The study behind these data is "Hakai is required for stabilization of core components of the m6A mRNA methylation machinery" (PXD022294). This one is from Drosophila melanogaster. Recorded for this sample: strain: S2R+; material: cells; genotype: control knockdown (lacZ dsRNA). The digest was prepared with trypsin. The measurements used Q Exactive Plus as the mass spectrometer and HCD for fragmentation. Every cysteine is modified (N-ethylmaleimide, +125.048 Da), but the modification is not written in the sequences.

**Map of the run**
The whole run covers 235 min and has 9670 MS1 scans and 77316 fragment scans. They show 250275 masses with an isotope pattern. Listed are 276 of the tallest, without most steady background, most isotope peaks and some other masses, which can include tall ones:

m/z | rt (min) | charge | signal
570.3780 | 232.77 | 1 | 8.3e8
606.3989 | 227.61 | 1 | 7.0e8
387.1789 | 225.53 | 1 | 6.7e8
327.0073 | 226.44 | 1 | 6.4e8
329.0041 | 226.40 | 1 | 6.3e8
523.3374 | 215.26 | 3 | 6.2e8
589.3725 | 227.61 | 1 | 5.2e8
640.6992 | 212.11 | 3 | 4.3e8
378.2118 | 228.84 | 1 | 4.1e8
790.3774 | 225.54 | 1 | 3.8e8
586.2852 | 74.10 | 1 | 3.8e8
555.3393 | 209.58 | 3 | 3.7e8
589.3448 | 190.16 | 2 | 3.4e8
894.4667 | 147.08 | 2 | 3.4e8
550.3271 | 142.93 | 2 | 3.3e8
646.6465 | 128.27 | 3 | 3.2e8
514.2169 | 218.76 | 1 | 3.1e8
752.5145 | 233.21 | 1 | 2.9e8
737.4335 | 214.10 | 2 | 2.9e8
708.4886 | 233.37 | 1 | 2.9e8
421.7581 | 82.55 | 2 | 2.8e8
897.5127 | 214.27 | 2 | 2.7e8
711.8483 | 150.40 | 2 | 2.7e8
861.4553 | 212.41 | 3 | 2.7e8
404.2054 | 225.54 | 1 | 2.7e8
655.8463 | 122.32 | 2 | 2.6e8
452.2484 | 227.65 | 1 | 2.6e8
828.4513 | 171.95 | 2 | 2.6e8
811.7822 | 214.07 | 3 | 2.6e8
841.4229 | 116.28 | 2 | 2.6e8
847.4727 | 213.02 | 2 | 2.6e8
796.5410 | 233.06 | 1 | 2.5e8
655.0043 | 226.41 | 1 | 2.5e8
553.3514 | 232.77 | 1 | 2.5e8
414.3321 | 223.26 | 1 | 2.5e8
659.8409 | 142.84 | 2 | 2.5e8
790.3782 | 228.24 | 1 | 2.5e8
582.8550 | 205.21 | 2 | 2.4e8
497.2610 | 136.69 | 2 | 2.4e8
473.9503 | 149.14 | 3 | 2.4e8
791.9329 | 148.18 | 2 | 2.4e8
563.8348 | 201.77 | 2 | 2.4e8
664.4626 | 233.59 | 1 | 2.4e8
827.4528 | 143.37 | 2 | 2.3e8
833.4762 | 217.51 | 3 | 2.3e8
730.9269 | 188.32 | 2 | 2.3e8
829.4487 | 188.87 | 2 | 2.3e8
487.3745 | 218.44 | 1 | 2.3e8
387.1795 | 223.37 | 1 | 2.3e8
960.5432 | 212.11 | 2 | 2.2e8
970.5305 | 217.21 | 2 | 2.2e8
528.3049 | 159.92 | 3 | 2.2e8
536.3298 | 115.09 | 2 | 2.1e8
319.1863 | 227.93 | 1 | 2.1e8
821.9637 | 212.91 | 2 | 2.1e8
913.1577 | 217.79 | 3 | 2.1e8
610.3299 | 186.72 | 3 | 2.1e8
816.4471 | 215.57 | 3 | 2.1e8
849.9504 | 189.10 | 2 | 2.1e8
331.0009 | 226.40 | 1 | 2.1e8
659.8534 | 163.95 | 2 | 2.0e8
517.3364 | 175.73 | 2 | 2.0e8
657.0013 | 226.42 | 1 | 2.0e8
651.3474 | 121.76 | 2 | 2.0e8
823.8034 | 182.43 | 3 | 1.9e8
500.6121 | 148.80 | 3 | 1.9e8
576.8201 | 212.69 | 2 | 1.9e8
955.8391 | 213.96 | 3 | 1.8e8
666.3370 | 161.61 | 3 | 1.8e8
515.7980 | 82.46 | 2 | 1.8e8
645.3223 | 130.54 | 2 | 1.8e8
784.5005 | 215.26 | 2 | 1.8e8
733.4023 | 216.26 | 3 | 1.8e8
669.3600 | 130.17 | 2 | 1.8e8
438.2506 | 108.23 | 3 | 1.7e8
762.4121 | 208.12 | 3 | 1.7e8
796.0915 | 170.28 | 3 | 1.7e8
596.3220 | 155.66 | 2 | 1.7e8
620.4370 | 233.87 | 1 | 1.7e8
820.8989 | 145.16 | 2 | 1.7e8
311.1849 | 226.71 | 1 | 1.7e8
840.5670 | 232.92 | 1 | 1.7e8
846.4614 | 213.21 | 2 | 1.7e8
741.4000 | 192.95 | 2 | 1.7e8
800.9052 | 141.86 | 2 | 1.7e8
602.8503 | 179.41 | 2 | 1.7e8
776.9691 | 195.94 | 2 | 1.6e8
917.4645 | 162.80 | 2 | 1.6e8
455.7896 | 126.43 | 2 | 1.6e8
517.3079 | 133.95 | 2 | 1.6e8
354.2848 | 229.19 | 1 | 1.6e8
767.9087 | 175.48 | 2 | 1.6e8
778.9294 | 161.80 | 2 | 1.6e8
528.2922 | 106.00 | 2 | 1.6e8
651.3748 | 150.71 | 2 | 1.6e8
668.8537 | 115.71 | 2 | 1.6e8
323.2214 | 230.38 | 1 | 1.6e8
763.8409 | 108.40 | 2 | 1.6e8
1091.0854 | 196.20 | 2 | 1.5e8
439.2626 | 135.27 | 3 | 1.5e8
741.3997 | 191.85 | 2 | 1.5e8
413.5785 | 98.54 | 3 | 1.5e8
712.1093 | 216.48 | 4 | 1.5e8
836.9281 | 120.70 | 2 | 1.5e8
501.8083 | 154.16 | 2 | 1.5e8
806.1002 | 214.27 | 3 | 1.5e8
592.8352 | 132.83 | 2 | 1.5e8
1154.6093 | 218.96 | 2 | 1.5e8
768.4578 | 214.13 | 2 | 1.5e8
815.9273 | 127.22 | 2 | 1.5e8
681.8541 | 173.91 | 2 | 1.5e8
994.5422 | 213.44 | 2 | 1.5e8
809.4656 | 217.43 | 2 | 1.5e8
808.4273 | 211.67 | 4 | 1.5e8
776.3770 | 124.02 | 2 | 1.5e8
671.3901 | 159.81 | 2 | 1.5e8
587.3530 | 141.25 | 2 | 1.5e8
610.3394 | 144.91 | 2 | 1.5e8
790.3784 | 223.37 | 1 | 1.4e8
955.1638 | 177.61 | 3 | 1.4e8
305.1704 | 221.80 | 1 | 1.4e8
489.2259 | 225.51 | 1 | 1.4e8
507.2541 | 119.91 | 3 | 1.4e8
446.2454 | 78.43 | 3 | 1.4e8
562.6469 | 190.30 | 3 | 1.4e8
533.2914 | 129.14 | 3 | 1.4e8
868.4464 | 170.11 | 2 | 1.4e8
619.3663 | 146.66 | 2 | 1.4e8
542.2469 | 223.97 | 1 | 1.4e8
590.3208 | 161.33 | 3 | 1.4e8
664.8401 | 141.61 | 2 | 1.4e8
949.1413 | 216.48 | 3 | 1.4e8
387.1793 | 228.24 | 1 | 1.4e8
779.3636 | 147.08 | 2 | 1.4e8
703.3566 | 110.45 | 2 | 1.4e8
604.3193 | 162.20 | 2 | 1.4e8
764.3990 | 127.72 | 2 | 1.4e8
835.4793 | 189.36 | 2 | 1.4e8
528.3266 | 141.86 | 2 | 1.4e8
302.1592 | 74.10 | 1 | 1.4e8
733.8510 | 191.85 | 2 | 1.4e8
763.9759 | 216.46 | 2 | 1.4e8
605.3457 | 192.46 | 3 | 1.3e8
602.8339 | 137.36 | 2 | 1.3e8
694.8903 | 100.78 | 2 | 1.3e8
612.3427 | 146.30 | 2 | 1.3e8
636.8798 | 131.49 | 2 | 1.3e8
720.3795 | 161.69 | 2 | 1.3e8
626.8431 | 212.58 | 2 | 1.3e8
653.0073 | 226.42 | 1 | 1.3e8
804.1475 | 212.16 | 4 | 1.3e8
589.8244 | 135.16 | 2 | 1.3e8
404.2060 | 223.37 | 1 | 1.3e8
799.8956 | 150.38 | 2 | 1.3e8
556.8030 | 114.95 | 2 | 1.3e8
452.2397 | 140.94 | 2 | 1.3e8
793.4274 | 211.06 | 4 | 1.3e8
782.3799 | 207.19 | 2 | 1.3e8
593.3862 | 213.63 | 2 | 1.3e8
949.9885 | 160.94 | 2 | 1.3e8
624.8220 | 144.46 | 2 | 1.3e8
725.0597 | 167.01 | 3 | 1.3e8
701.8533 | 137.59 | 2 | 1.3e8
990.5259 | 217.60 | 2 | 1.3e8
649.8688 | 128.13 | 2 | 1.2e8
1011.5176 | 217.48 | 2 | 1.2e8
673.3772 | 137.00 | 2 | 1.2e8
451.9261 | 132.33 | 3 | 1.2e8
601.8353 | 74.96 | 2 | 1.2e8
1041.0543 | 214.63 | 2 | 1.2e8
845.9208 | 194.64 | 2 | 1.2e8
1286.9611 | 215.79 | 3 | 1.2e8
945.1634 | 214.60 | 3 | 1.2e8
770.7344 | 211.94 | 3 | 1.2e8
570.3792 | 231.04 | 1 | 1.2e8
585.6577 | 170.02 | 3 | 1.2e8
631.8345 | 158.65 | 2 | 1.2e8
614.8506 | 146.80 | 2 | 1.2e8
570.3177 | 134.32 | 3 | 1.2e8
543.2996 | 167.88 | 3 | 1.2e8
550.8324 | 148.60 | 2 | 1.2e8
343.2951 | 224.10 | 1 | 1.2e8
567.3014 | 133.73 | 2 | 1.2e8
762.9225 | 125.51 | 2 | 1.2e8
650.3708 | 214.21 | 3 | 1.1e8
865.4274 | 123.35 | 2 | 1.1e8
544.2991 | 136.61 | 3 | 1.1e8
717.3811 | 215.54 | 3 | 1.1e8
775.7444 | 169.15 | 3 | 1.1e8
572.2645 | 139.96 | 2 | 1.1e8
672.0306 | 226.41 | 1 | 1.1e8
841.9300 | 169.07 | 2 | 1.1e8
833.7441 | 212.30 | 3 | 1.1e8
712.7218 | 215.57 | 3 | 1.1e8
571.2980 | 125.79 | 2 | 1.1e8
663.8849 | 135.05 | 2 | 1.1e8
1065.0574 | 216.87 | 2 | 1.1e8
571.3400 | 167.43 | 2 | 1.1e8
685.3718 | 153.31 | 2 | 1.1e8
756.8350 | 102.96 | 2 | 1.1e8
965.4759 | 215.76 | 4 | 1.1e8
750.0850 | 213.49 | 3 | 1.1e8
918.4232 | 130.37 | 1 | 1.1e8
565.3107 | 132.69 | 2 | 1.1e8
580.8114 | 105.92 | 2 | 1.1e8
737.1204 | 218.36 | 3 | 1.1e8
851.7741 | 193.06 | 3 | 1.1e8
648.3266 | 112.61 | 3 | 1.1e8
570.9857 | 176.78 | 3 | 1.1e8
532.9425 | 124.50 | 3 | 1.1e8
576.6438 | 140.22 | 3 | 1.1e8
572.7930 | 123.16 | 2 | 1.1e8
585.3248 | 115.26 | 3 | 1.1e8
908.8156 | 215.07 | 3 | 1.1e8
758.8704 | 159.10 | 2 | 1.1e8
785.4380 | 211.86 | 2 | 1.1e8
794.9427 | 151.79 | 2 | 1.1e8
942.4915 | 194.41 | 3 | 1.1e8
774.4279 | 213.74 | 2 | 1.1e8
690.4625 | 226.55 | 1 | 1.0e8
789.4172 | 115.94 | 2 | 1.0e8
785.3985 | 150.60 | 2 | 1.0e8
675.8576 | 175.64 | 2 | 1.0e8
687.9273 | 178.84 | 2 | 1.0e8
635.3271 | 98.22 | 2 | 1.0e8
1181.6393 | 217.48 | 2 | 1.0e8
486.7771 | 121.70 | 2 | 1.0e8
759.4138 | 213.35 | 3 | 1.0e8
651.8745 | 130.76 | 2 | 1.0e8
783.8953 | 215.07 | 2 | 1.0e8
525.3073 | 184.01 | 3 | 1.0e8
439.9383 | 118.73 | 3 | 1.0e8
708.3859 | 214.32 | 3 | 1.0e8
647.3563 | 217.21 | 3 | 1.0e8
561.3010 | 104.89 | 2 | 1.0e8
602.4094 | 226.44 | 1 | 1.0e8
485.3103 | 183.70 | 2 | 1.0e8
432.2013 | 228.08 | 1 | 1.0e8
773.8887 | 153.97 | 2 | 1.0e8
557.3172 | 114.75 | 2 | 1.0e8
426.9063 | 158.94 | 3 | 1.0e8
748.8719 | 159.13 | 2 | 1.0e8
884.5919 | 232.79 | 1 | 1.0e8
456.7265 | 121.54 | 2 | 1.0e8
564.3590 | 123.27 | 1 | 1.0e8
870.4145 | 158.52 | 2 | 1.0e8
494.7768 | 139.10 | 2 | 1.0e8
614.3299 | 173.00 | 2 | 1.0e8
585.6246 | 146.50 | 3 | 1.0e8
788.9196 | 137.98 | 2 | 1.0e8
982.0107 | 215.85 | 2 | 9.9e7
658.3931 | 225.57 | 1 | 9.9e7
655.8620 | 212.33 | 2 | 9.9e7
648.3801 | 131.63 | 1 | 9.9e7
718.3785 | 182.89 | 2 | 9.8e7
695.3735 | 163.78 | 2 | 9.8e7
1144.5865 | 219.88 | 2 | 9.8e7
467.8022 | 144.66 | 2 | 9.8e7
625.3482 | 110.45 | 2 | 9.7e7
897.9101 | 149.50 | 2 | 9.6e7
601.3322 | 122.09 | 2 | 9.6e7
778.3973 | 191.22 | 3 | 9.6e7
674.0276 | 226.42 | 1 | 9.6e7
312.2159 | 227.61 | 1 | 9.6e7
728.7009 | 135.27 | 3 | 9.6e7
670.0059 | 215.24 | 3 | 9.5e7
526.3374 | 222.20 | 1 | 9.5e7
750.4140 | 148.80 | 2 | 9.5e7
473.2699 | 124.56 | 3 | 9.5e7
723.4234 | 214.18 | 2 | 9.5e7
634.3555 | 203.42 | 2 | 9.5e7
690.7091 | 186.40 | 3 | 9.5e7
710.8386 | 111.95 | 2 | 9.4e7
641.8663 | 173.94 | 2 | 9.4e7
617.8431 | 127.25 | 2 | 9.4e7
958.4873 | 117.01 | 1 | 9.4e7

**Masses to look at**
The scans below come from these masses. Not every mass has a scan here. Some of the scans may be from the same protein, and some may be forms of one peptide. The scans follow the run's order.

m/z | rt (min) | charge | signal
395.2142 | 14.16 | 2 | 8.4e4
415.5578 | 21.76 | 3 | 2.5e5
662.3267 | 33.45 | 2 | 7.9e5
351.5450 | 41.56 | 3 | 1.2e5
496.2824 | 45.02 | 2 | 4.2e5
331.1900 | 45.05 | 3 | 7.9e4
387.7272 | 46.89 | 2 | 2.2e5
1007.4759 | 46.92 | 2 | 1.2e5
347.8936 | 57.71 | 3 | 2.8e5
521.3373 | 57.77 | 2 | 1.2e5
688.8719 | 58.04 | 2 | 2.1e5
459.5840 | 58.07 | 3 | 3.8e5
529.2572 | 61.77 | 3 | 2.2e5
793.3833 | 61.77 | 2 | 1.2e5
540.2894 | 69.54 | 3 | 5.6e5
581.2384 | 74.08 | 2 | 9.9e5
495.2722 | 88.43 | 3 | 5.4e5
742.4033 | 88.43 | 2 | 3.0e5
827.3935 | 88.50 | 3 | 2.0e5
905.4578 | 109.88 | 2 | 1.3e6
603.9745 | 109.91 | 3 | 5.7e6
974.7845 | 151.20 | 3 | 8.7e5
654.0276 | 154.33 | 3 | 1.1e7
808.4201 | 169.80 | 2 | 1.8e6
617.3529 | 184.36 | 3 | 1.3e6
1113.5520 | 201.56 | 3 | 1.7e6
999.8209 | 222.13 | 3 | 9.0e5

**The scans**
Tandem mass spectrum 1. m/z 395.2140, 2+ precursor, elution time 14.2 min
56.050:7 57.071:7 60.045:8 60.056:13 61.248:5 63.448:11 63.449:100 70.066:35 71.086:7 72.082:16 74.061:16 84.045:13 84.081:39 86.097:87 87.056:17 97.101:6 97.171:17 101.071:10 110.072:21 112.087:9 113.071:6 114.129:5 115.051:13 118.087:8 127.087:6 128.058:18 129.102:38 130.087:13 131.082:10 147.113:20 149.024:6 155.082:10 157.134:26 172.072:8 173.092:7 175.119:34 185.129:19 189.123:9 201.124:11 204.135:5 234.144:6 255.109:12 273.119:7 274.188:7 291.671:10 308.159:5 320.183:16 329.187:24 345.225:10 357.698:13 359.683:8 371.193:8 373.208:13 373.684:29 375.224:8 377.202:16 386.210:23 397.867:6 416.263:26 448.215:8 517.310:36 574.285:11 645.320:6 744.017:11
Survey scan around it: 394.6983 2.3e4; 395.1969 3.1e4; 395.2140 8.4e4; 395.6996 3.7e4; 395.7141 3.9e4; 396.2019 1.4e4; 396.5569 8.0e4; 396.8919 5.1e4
Leading candidate: GGGTTAAVR - near certain, 99%
From: BcDNA.GH12326 (Dmel\CG17841, Q9V3S7)
What each peak is: 72.082 is imm(V); 74.061 is imm(T); 87.056 is a2; 112.087 is imm(R-NH3); 115.051 is b2; 172.072 is b3; 175.119 is y1; 255.109 is b4-H2O; 273.119 is b4; 274.188 is y2; 329.187 is y7-H2O 2+; 345.225 is y3; 357.698 is y8-H2O 2+; 386.210 is precursor-H2O 2+; 416.263 is y4; 517.310 is y5

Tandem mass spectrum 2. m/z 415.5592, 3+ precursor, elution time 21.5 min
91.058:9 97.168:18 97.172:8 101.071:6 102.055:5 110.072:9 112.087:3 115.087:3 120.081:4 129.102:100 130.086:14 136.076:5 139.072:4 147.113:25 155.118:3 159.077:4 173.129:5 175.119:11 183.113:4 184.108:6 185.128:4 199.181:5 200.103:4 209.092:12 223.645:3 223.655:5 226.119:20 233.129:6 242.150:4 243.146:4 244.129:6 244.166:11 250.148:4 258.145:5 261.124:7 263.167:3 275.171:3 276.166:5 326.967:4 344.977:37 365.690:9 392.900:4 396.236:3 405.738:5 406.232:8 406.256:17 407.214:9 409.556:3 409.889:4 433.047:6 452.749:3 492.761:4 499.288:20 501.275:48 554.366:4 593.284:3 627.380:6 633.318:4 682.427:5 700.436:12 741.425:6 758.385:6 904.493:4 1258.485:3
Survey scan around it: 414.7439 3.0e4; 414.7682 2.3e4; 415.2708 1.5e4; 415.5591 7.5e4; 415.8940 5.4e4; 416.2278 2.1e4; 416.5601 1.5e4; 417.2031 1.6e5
Leading candidate: DKPYNKPSAPK - near certain, 99%
From: Something that sticks like glue, isoform A (snama, Q9XZ21)
What each peak is: 129.102 is y1-H2O; 130.086 is y1-NH3; 136.076 is imm(Y); 147.113 is y1; 226.119 is b2-H2O; 244.129 is b2; 244.166 is y2; 250.148 is y5 2+; 409.556 is precursor-H2O 3+; 409.889 is precursor-H2O 3+ 13C; 452.749 is y8 2+; 492.761 is y9-NH3 2+; 499.288 is y5; 501.275 is y9 2+; 627.380 is y6; 741.425 is y7; 904.493 is y8

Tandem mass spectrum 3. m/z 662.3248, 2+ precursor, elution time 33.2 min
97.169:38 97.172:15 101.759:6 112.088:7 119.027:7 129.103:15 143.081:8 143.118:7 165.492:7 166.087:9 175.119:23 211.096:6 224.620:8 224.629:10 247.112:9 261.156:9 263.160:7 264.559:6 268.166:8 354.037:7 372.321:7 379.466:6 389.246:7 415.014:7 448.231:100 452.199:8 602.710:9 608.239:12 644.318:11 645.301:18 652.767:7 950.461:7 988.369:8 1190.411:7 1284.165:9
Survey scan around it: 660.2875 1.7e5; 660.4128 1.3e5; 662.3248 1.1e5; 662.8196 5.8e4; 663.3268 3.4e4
Leading candidate: no confident match

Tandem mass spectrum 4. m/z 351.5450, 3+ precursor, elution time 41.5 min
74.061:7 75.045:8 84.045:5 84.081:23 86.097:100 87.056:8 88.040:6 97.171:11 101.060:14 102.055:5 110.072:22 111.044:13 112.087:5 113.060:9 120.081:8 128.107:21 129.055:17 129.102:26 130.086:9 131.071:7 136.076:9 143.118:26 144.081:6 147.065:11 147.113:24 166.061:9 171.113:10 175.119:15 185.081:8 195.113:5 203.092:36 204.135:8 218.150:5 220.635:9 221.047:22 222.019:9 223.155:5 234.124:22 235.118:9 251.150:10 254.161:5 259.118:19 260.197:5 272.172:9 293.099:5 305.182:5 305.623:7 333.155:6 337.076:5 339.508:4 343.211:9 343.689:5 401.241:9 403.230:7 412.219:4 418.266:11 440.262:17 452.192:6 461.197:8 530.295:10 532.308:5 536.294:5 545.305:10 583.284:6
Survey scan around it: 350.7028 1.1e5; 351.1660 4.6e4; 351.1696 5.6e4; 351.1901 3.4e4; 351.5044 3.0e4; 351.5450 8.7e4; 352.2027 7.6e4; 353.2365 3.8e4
Leading candidate: RPPNAVLSAK - very likely, 90%
From: BcDNA.GH12326 (Dmel\CG17841, Q9V3S7)
What each peak is: 74.061 is y1 2+; 84.081 is imm(K-NH3); 86.097 is imm(L/I); 87.056 is imm(N); 112.087 is imm(R-NH3); 129.102 is y1-H2O; 130.086 is y1-NH3; 147.113 is y1; 218.150 is y2; 254.161 is b2; 305.182 is y3; 401.241 is y4-NH3; 418.266 is y4; 536.294 is b5

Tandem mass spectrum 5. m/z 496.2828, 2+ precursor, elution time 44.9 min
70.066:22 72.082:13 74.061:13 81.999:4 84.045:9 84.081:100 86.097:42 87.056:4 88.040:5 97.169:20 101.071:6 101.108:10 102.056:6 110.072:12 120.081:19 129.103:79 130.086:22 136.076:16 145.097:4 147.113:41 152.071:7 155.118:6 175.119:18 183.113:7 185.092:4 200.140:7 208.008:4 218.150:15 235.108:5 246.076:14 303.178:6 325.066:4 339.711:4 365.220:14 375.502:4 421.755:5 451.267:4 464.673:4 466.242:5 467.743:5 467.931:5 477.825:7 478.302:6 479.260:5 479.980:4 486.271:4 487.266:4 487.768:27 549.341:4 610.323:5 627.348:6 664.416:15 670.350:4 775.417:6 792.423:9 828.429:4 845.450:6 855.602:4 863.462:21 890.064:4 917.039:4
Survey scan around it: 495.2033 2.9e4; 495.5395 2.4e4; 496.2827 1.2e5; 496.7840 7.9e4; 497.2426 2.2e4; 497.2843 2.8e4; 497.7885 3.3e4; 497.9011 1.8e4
Leading candidate: KAENAIFAK - near certain, 99%
From: Something that sticks like glue, isoform A (snama, Q9XZ21)
What each peak is: 84.045 is imm(E-H2O); 84.081 is imm(K-NH3); 86.097 is imm(L/I); 87.056 is imm(N); 101.108 is a1; 102.056 is imm(E); 120.081 is imm(F); 129.103 is y1-H2O; 130.086 is y1-NH3; 147.113 is y1; 183.113 is b2-NH3; 200.140 is b2; 218.150 is y2; 365.220 is y3; 478.302 is y4; 487.768 is precursor-NH3 2+; 549.341 is y5; 610.323 is b6-NH3; 627.348 is b6; 792.423 is y7; 828.429 is b8-NH3; 845.450 is b8; 863.462 is y8

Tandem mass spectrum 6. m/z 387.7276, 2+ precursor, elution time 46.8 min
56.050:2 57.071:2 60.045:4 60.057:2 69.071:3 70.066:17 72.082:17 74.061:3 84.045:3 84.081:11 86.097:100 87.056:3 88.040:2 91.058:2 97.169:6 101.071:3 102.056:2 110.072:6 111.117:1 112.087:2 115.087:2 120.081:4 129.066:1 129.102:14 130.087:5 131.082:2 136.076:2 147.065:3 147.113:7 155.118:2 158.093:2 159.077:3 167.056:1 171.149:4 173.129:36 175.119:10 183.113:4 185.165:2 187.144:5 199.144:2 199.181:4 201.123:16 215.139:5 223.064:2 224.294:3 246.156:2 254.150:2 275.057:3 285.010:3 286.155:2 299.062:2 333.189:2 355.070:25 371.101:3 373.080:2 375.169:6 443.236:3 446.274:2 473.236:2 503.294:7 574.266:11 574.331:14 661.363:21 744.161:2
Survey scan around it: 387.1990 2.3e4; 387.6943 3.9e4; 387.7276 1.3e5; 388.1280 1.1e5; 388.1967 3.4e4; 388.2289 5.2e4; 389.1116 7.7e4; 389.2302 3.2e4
Leading candidate: ISAGLSAR - near certain, 99%
From: Condensin complex subunit 2 (barr, P91663)
What each peak is: 60.045 is imm(S); 86.097 is imm(L/I); 101.071 is internal AG-CO; 112.087 is imm(R-NH3); 129.066 is internal AG; 131.082 is internal SA-CO; 158.093 is y1-NH3; 159.077 is internal SA; 173.129 is a2; 175.119 is y1; 183.113 is b2-H2O; 201.123 is b2; 246.156 is y2; 254.150 is b3-H2O; 333.189 is y3; 446.274 is y4; 503.294 is y5; 574.331 is y6; 661.363 is y7

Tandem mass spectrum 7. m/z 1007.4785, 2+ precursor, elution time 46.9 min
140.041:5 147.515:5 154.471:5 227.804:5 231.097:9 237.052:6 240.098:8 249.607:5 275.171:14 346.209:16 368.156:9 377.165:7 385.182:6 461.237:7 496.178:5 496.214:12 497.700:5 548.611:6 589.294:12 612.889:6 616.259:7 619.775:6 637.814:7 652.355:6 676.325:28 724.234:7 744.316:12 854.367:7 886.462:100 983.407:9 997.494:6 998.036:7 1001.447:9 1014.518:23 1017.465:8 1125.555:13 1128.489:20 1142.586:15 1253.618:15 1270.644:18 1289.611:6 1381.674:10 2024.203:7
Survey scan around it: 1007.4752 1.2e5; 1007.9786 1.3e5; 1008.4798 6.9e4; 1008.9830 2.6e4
Leading candidate: TEEQQQQQQPLSQDAGAK - near certain, 99%
From: BcDNA.GH12326 (Dmel\CG17841, Q9V3S7)
What each peak is: 231.097 is b2; 275.171 is y3; 346.209 is y4; 385.182 is internal QQQ; 461.237 is y5; 589.294 is y6; 616.259 is b5; 676.325 is y7; 744.316 is b6; 854.367 is b7-H2O; 886.462 is y9; 983.407 is b8-NH3; 997.494 is y10-NH3; 1014.518 is y10; 1125.555 is y11-NH3; 1128.489 is b9; 1142.586 is y11; 1253.618 is y12-NH3; 1270.644 is y12; 1381.674 is y13-NH3

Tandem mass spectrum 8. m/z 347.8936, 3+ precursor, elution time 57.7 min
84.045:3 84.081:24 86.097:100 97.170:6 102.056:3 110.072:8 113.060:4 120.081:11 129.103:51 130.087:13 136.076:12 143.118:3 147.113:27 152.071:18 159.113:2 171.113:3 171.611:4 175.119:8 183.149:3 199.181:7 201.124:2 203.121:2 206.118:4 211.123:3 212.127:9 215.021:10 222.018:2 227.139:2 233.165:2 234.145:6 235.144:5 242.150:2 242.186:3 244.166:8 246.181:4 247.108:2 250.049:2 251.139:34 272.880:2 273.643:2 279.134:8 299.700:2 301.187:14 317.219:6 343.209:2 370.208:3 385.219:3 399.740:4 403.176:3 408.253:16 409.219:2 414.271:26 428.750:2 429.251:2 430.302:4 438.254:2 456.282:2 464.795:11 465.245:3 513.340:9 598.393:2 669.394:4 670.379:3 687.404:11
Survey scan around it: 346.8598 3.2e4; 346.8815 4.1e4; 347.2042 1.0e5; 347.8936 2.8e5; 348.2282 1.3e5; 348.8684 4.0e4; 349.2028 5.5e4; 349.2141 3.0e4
Leading candidate: IIKQELAVK - near certain, 99%
From: Polycomb protein Scm (Scm, Q9VHA0)
What each peak is: 84.045 is imm(E-H2O); 84.081 is imm(K-NH3); 86.097 is imm(L/I); 102.056 is imm(E); 129.103 is y1-H2O; 130.087 is y1-NH3; 147.113 is y1; 159.113 is y3 2+; 199.181 is a2; 233.165 is b4-H2O 2+; 246.181 is y2; 317.219 is y3; 399.740 is y7-NH3 2+; 408.253 is y7 2+; 430.302 is y4; 456.282 is y8-NH3 2+; 464.795 is y8 2+; 669.394 is y6-H2O; 670.379 is y6-NH3; 687.404 is y6

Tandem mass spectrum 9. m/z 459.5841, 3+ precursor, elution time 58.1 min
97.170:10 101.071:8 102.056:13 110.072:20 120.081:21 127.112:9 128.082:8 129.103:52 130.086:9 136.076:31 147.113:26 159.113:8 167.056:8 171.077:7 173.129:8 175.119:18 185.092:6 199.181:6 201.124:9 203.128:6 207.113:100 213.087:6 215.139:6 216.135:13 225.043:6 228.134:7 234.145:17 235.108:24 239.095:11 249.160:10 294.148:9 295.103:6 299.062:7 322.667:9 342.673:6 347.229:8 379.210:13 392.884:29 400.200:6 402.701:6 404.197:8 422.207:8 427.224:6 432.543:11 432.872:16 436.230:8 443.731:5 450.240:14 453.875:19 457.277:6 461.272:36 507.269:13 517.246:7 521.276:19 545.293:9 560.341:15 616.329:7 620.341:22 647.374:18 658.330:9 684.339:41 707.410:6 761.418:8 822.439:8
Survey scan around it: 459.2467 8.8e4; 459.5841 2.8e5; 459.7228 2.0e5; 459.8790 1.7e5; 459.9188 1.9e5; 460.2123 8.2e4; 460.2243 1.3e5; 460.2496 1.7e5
Leading candidate: SKLSEANSVNLSK - near certain, 99%
From: Something that sticks like glue, isoform A (snama, Q9XZ21)
What each peak is: 102.056 is imm(E); 129.103 is y1-H2O; 130.086 is y1-NH3; 147.113 is y1; 216.135 is b2; 234.145 is y2; 347.229 is y3; 400.200 is b8-H2O 2+; 461.272 is y4; 545.293 is b5; 560.341 is y5; 616.329 is b6; 647.374 is y6; 761.418 is y7

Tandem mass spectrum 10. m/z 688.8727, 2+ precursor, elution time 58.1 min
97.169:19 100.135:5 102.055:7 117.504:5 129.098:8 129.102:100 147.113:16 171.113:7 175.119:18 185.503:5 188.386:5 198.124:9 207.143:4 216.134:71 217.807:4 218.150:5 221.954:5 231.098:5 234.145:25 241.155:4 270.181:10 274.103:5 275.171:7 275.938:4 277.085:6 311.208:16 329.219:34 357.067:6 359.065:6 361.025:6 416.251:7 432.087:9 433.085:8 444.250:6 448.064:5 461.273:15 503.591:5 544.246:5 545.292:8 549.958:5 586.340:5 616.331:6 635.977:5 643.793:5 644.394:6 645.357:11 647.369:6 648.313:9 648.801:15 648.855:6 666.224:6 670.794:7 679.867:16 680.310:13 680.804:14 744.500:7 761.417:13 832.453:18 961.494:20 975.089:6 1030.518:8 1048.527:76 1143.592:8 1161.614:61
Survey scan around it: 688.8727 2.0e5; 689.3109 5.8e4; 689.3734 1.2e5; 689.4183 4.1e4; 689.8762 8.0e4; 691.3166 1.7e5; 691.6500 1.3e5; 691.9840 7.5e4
Same neutral mass as scan 9, in a different charge state and at about the same time. Shared peaks include scan 9's b2, b5, b6, y1, y2, y4, y6 and y7.
Leading candidate: SKLSEANSVNLSK - near certain, 99%
From: Something that sticks like glue, isoform A (snama, Q9XZ21)
What each peak is: 102.055 is imm(E); 129.102 is y1-H2O; 147.113 is y1; 198.124 is b2-H2O; 216.134 is b2; 234.145 is y2; 311.208 is b3-H2O; 329.219 is b3; 416.251 is b4; 444.250 is y4-NH3; 461.273 is y4; 545.292 is b5; 616.331 is b6; 645.357 is y12 2+; 647.369 is y6; 679.867 is precursor-H2O 2+; 761.417 is y7; 832.453 is y8; 961.494 is y9; 1030.518 is b10; 1048.527 is y10; 1143.592 is b11; 1161.614 is y11

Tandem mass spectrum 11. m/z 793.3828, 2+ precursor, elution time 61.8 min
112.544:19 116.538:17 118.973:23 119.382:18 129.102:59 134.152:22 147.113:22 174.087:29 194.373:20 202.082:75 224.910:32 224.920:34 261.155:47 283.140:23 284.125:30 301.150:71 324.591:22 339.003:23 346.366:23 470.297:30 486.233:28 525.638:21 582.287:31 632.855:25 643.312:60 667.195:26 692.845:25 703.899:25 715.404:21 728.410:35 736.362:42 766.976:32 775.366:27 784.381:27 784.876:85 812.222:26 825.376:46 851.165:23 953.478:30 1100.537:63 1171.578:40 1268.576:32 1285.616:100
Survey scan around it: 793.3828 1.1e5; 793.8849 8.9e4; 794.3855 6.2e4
Leading candidate: NSVNAFKNETGYNK - near certain, 99%
From: Something that sticks like glue, isoform A (snama, Q9XZ21)
What each peak is: 129.102 is y1-H2O; 147.113 is y1; 174.087 is a2; 202.082 is b2; 261.155 is y2; 283.140 is b3-H2O; 284.125 is b3-NH3; 301.150 is b3; 486.233 is b5; 582.287 is y5; 643.312 is y11 2+; 692.845 is y12 2+; 736.362 is y13 2+; 784.381 is precursor-H2O 2+; 784.876 is precursor-NH3 2+; 825.376 is y7; 1100.537 is y9; 1171.578 is y10; 1285.616 is y11

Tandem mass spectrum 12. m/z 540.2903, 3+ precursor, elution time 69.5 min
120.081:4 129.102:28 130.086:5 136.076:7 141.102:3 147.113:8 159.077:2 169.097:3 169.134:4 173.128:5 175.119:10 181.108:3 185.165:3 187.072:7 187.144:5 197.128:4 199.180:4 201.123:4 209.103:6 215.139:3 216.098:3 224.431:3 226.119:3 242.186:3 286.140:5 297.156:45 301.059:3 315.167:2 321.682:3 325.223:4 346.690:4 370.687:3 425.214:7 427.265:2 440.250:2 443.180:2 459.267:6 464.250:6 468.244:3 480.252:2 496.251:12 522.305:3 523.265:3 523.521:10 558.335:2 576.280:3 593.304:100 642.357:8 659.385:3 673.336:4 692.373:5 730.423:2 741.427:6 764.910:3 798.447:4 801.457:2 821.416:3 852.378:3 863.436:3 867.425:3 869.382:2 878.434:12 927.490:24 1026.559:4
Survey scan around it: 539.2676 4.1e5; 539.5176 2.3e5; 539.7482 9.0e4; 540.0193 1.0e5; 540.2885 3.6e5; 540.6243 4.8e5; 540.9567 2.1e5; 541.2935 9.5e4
Leading candidate: IKGQSQVGEVPASYR - near certain, 99%
From: Something that sticks like glue, isoform A (snama, Q9XZ21)
What each peak is: 136.076 is imm(Y); 141.102 is b3-H2O 2+; 159.077 is internal AS; 169.097 is internal PA; 169.134 is internal VP-CO; 175.119 is y1; 187.072 is internal GE; 197.128 is internal VP; 216.098 is internal QS; 242.186 is b2; 286.140 is internal VGE; 297.156 is y5 2+; 315.167 is internal SQV; 321.682 is b6 2+; 346.690 is y6 2+; 425.214 is y3; 427.265 is b4; 464.250 is b9 2+; 480.252 is y9-H2O 2+; 496.251 is y4; 576.280 is y5-NH3; 593.304 is y5; 642.357 is b6; 692.373 is y6; 741.427 is b7; 798.447 is b8; 821.416 is y7; 878.434 is y8; 927.490 is b9; 1026.559 is b10

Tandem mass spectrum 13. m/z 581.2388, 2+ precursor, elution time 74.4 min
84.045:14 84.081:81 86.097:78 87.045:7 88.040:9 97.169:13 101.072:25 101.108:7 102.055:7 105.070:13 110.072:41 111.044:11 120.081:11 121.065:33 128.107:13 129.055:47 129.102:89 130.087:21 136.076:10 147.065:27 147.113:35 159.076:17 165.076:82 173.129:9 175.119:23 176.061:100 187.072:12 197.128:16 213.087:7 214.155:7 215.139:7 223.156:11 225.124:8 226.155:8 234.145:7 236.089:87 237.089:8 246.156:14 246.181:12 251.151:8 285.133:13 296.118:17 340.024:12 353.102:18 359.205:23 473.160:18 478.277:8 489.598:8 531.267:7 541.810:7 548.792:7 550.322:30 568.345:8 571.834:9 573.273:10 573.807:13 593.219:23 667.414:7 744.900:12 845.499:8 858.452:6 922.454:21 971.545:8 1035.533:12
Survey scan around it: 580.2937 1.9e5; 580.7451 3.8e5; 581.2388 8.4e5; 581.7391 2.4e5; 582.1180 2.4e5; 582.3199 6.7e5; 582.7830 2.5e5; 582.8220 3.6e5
Leading candidate: unknown

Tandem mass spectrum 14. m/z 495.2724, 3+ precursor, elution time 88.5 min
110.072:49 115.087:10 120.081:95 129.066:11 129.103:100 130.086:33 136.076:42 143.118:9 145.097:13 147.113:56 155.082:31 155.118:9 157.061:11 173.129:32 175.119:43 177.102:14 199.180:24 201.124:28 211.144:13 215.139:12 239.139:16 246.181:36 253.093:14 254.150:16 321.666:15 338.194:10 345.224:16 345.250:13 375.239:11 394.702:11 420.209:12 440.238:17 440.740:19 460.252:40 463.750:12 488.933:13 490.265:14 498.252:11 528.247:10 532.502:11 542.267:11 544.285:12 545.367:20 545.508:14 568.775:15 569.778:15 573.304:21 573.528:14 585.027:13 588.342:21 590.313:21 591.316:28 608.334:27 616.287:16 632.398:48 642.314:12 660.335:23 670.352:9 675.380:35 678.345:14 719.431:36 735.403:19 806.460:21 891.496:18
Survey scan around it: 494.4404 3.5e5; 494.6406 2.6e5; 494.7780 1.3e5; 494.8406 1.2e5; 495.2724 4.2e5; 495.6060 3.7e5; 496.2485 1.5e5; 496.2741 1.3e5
Leading candidate: KFVDTSSSSSLVVK - near certain, 99%
From: Something that sticks like glue, isoform A (snama, Q9XZ21)
What each peak is: 120.081 is imm(F); 129.103 is y1-H2O; 130.086 is y1-NH3; 147.113 is y1; 173.129 is y3 2+; 246.181 is y2; 345.250 is y3; 375.239 is b3; 490.265 is b4; 545.367 is y5; 573.304 is b5-H2O; 591.316 is b5; 632.398 is y6; 660.335 is b6-H2O; 678.345 is b6; 719.431 is y7; 806.460 is y8

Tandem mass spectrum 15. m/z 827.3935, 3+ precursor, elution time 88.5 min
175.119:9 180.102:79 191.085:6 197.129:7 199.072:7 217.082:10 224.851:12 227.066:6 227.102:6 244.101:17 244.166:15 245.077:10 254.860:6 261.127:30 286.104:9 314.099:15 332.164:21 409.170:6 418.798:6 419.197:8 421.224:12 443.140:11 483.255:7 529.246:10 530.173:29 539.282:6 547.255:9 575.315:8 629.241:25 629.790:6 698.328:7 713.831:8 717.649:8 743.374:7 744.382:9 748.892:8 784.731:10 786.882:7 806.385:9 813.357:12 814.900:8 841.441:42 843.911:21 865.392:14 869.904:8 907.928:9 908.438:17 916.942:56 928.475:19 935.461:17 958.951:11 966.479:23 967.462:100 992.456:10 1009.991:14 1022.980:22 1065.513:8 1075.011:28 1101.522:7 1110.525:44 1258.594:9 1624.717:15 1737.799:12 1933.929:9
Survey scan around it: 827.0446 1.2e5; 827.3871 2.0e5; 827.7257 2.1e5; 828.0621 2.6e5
Leading candidate: IM(+15.99)ASQPVINDTEM(+15.99)ETNVGKENK - very likely, 90%
From: Something that sticks like glue, isoform A (snama, Q9XZ21)
What each peak is: 197.129 is b2-CH4SO; 261.127 is b2; 332.164 is b3; 419.197 is b4; 483.255 is b5-CH4SO; 529.246 is b5-H2O; 539.282 is internal PVIND; 547.255 is b5; 575.315 is y5; 698.328 is y12 2+; 743.374 is b7; 935.461 is y17-CH4SO 2+; 958.951 is y17-NH3 2+; 967.462 is y17 2+; 1022.980 is y18-NH3 2+; 1075.011 is y19 2+; 1624.717 is y14; 1737.799 is y15; 1933.929 is y17

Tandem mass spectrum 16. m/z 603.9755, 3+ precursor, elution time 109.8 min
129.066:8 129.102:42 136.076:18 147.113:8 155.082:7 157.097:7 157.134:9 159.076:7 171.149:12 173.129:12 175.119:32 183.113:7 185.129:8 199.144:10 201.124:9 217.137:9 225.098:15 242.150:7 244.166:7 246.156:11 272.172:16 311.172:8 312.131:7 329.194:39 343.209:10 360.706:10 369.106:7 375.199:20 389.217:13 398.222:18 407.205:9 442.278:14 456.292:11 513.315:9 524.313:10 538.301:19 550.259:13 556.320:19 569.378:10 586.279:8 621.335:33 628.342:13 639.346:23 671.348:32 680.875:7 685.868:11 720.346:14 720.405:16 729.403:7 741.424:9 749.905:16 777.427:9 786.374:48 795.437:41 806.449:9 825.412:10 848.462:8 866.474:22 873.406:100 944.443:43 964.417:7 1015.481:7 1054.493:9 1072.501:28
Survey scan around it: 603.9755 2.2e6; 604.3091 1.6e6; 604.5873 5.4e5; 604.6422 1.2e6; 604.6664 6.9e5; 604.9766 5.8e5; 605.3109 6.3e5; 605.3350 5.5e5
Leading candidate: SHSILTVGAASDDNLGPR - near certain, 99%
From: Something that sticks like glue, isoform A (snama, Q9XZ21)
What each peak is: 129.066 is internal GA; 129.102 is internal VG-CO; 155.082 is internal GP; 157.097 is internal VG; 159.076 is internal AS; 173.129 is internal SI-CO; 175.119 is y1; 183.113 is internal SI-H2O; 201.124 is internal SI; 225.098 is b2; 272.172 is y2; 311.172 is b6-H2O 2+; 312.131 is b3; 329.194 is y3; 360.706 is b7-H2O 2+; 389.217 is b8-H2O 2+; 398.222 is b8 2+; 407.205 is b4-H2O; 442.278 is y4; 538.301 is b5; 556.320 is y5; 621.335 is b6-H2O; 639.346 is b6; 671.348 is y6; 720.405 is b7-H2O; 777.427 is b8-H2O; 786.374 is y7; 795.437 is b8; 848.462 is b9-H2O; 866.474 is b9; 873.406 is y8; 944.443 is y9; 1015.481 is y10; 1054.493 is y11-H2O; 1072.501 is y11

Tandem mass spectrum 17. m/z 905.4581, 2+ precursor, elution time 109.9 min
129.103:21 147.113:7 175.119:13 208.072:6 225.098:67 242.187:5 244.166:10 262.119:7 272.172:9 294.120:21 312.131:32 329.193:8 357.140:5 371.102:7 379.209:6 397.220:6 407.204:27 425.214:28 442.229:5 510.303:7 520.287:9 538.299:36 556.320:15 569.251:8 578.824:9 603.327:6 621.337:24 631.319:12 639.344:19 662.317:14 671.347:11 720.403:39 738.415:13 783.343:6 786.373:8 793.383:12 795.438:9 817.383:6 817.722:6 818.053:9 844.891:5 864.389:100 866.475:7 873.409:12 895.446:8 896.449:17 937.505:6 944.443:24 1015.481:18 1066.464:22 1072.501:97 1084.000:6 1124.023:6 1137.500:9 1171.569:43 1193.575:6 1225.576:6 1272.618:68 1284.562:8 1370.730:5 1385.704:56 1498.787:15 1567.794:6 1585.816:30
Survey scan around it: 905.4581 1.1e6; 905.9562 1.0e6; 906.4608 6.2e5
Same neutral mass as scan 16, in a different charge state and at about the same time. The peaks in common include that scan's y3, y5, y6, y7, y8, y9, y10 and y11.
Leading candidate: SHSILTVGAASDDNLGPR - near certain, 99%
From: Something that sticks like glue, isoform A (snama, Q9XZ21)
What each peak is: 175.119 is y1; 225.098 is b2; 272.172 is y2; 294.120 is b3-H2O; 312.131 is b3; 329.193 is y3; 397.220 is a4; 407.204 is b4-H2O; 425.214 is b4; 510.303 is a5; 520.287 is b5-H2O; 538.299 is b5; 556.320 is y5; 621.337 is b6-H2O; 639.344 is b6; 671.347 is y6; 720.403 is b7-H2O; 738.415 is b7; 786.373 is y7; 795.438 is b8; 866.475 is b9; 873.409 is y8; 896.449 is precursor-H2O 2+; 937.505 is b10; 944.443 is y9; 1015.481 is y10; 1072.501 is y11; 1171.569 is y12; 1272.618 is y13; 1385.704 is y14; 1498.787 is y15; 1567.794 is y16-H2O; 1585.816 is y16

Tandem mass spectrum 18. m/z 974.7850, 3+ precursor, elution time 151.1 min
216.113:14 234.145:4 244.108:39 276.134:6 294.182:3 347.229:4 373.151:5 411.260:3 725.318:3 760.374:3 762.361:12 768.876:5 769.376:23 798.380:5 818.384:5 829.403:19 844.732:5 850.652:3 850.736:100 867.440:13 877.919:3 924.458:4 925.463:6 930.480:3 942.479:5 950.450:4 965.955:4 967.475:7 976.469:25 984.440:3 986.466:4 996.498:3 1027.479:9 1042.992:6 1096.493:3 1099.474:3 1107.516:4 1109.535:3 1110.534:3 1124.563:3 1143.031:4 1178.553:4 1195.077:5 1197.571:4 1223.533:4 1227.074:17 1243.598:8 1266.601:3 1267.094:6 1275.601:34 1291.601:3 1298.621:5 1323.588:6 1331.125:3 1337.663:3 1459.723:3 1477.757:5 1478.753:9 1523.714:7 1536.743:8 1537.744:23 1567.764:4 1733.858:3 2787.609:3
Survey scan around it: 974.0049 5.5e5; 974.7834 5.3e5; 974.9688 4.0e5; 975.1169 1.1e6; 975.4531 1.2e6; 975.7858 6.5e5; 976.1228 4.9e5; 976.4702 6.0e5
Leading candidate: GWEPPAAENAFSAAPAKQDNFNM(+15.99)DLSK - near certain, 99%
From: Something that sticks like glue, isoform A (snama, Q9XZ21)
What each peak is: 216.113 is a2; 234.145 is y2; 244.108 is b2; 347.229 is y3; 373.151 is b3; 762.361 is y13 2+; 850.736 is y24 3+; 950.450 is y17 2+; 984.440 is y8; 1042.992 is y19 2+; 1099.474 is y9; 1107.516 is y20 2+; 1143.031 is y21 2+; 1178.553 is y22 2+; 1195.077 is y23-CH4SO 2+; 1227.074 is y23 2+; 1243.598 is y24-CH4SO 2+; 1266.601 is y24-H2O 2+; 1267.094 is y24-NH3 2+; 1275.601 is y24 2+; 1331.125 is y25-H2O 2+; 1459.723 is y13-CH4SO; 1523.714 is y13

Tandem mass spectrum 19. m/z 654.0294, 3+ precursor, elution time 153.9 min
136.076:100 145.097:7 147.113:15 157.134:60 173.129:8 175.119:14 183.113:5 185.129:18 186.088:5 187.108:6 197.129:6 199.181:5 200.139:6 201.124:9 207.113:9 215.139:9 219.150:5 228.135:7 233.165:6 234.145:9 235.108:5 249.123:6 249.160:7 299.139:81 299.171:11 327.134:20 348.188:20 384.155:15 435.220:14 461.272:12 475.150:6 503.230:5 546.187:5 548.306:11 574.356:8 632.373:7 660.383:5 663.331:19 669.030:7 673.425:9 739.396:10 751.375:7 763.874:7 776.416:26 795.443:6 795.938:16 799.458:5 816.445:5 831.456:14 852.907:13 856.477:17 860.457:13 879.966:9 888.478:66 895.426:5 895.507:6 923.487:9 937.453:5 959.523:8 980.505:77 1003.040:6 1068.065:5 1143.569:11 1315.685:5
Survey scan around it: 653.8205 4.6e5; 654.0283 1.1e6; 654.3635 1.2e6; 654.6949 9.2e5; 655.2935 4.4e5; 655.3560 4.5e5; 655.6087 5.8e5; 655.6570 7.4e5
Leading candidate: AINAIRPM(+15.99)EFQVIINSK - near certain, 99%
From: Something that sticks like glue, isoform A (snama, Q9XZ21)
What each peak is: 147.113 is y1; 157.134 is a2; 185.129 is b2; 234.145 is y2; 299.171 is b3; 348.188 is y3; 461.272 is y4; 574.356 is y5; 673.425 is y6; 739.396 is y12 2+; 795.938 is y13 2+; 799.458 is y14-CH4SO 2+; 831.456 is y14 2+; 856.477 is y15-CH4SO 2+; 879.966 is y15-NH3 2+; 888.478 is y15 2+
Likely interfering peptide: YYGFLDLSNSK, charge 2, m/z 653.82; its peaks: 327.134 is b2; 384.155 is b3; 435.220 is y4; 548.306 is y5; 663.331 is y6; 776.416 is y7; 923.487 is y8; 980.505 is y9; 1143.569 is y10

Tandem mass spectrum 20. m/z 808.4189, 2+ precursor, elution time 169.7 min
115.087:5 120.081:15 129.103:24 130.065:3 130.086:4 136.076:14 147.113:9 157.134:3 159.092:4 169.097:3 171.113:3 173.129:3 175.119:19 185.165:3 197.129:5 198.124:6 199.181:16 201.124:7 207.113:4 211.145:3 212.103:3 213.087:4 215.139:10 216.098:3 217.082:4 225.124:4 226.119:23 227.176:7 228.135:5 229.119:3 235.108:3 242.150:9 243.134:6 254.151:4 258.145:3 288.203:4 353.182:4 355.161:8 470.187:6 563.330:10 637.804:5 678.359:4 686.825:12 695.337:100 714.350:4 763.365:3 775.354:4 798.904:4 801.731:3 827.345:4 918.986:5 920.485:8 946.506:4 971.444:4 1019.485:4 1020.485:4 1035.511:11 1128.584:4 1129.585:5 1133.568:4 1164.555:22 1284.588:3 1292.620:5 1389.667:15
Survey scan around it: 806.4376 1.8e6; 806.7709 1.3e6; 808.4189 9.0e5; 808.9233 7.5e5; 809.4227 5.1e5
Leading candidate: LIPQEDLEDFQIR - near certain, 99%
From: Condensin complex subunit 2 (barr, P91663)
What each peak is: 120.081 is imm(F); 175.119 is y1; 198.124 is internal PQ-CO; 199.181 is a2; 201.124 is internal DL-CO; 211.145 is internal IP; 215.139 is internal LE-CO; 225.124 is internal LE-H2O; 226.119 is internal PQ; 227.176 is b2; 229.119 is internal DL; 242.150 is internal QI; 243.134 is internal LE; 288.203 is y2; 355.161 is internal PQE; 470.187 is internal PQED; 563.330 is y4; 637.804 is y10-H2O 2+; 678.359 is y5; 686.825 is y11-NH3 2+; 695.337 is y11 2+; 920.485 is y7; 1035.511 is y8; 1164.555 is y9; 1292.620 is y10; 1389.667 is y11

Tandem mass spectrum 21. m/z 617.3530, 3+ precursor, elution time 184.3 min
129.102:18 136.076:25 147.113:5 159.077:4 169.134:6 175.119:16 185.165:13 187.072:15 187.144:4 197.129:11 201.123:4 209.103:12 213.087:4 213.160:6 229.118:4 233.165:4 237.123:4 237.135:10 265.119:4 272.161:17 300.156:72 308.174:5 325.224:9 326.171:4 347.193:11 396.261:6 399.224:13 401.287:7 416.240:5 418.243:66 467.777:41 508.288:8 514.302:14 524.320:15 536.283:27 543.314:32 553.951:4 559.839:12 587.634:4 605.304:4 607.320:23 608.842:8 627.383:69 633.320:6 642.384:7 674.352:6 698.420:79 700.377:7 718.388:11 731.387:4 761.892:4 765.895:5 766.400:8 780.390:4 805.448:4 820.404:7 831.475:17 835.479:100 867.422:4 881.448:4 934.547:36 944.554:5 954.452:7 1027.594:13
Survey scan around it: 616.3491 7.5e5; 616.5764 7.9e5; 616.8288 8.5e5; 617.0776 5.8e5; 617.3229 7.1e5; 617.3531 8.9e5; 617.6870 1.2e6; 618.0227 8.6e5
Leading candidate: not identified

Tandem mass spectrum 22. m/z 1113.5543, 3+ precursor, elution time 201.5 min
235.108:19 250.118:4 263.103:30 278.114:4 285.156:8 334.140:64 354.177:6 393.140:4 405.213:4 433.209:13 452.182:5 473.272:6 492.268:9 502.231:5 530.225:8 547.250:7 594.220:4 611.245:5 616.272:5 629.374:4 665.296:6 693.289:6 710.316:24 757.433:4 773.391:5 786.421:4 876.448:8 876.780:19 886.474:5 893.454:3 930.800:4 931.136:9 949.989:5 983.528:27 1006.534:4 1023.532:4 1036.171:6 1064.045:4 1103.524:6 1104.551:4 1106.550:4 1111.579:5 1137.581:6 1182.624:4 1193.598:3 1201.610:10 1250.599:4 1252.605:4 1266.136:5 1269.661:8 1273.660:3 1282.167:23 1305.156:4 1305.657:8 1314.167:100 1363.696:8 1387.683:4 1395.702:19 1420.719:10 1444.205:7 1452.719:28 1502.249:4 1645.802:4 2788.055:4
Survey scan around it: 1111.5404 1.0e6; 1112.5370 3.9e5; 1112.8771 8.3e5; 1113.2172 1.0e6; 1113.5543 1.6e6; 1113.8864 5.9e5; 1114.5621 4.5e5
Leading candidate: no peptide assigned

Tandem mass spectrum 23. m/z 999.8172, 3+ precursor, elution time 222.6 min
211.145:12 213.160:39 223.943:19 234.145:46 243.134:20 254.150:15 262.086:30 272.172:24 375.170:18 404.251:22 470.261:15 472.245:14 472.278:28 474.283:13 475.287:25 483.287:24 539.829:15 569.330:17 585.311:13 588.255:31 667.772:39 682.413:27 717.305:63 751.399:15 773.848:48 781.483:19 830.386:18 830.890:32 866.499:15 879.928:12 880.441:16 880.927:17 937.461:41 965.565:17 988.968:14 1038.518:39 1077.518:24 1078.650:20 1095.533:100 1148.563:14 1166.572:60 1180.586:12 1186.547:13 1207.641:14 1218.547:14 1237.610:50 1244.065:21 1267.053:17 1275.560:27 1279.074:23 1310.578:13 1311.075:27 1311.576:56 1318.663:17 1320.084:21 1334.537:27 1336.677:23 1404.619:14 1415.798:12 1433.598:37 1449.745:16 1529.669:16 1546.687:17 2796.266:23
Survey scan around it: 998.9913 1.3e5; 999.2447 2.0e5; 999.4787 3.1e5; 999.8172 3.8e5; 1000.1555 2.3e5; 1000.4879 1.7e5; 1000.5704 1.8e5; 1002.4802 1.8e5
Leading candidate: not identified

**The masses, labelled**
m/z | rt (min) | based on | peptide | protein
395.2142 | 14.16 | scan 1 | GGGTTAAVR | BcDNA.GH12326 (Q9V3S7)
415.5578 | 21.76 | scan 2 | DKPYNKPSAPK | snama
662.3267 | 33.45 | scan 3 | not assigned | -
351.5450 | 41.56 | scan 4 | RPPNAVLSAK | BcDNA.GH12326 (Q9V3S7)
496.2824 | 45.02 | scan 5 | KAENAIFAK | snama
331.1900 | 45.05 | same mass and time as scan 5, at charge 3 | KAENAIFAK | snama
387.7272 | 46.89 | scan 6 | ISAGLSAR | barr
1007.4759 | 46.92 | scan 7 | TEEQQQQQQPLSQDAGAK | BcDNA.GH12326 (Q9V3S7)
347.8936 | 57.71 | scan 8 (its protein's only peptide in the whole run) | IIKQELAVK | Scm (rests on one peptide)
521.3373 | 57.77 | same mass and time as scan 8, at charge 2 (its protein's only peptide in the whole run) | IIKQELAVK | Scm (rests on one peptide)
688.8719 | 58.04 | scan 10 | SKLSEANSVNLSK | snama
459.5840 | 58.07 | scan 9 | SKLSEANSVNLSK | snama
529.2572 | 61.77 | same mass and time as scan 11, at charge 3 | NSVNAFKNETGYNK | snama
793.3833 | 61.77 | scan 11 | NSVNAFKNETGYNK | snama
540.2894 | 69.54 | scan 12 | IKGQSQVGEVPASYR | snama
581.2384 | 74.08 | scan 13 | not assigned | -
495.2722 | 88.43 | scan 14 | KFVDTSSSSSLVVK | snama
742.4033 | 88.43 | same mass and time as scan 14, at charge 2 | KFVDTSSSSSLVVK | snama
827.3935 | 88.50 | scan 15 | IM(+15.99)ASQPVINDTEM(+15.99)ETNVGKENK | snama
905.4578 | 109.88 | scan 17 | SHSILTVGAASDDNLGPR | snama
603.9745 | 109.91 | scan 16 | SHSILTVGAASDDNLGPR | snama
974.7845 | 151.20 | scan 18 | GWEPPAAENAFSAAPAKQDNFNM(+15.99)DLSK | snama
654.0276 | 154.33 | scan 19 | AINAIRPM(+15.99)EFQVIINSK | snama
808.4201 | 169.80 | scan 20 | LIPQEDLEDFQIR | barr
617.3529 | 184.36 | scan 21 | not assigned | -
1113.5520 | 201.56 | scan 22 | not assigned | -
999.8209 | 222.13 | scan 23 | not assigned | -

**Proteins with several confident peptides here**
- Scans 1, 4 and 7: 3 peptides of BcDNA.GH12326 (Dmel\CG17841, Q9V3S7). These scans cover residues 14-40 and 403-412 of its 429 residues.
- Scans 2, 5, 9, 10, 11, 12, 14, 15, 16, 17, 18 and 19: 10 peptides of Something that sticks like glue, isoform A (snama, Q9XZ21). These scans cover residues 84-110, 138-152, 275-288, 661-671, 787-808, 903-933, 967-992 and 1155-1168 of its 1231 residues.
- Scans 6 and 20: 2 peptides of Condensin complex subunit 2 (barr, P91663). These scans cover residues 131-138 and 720-732 of its 736 residues.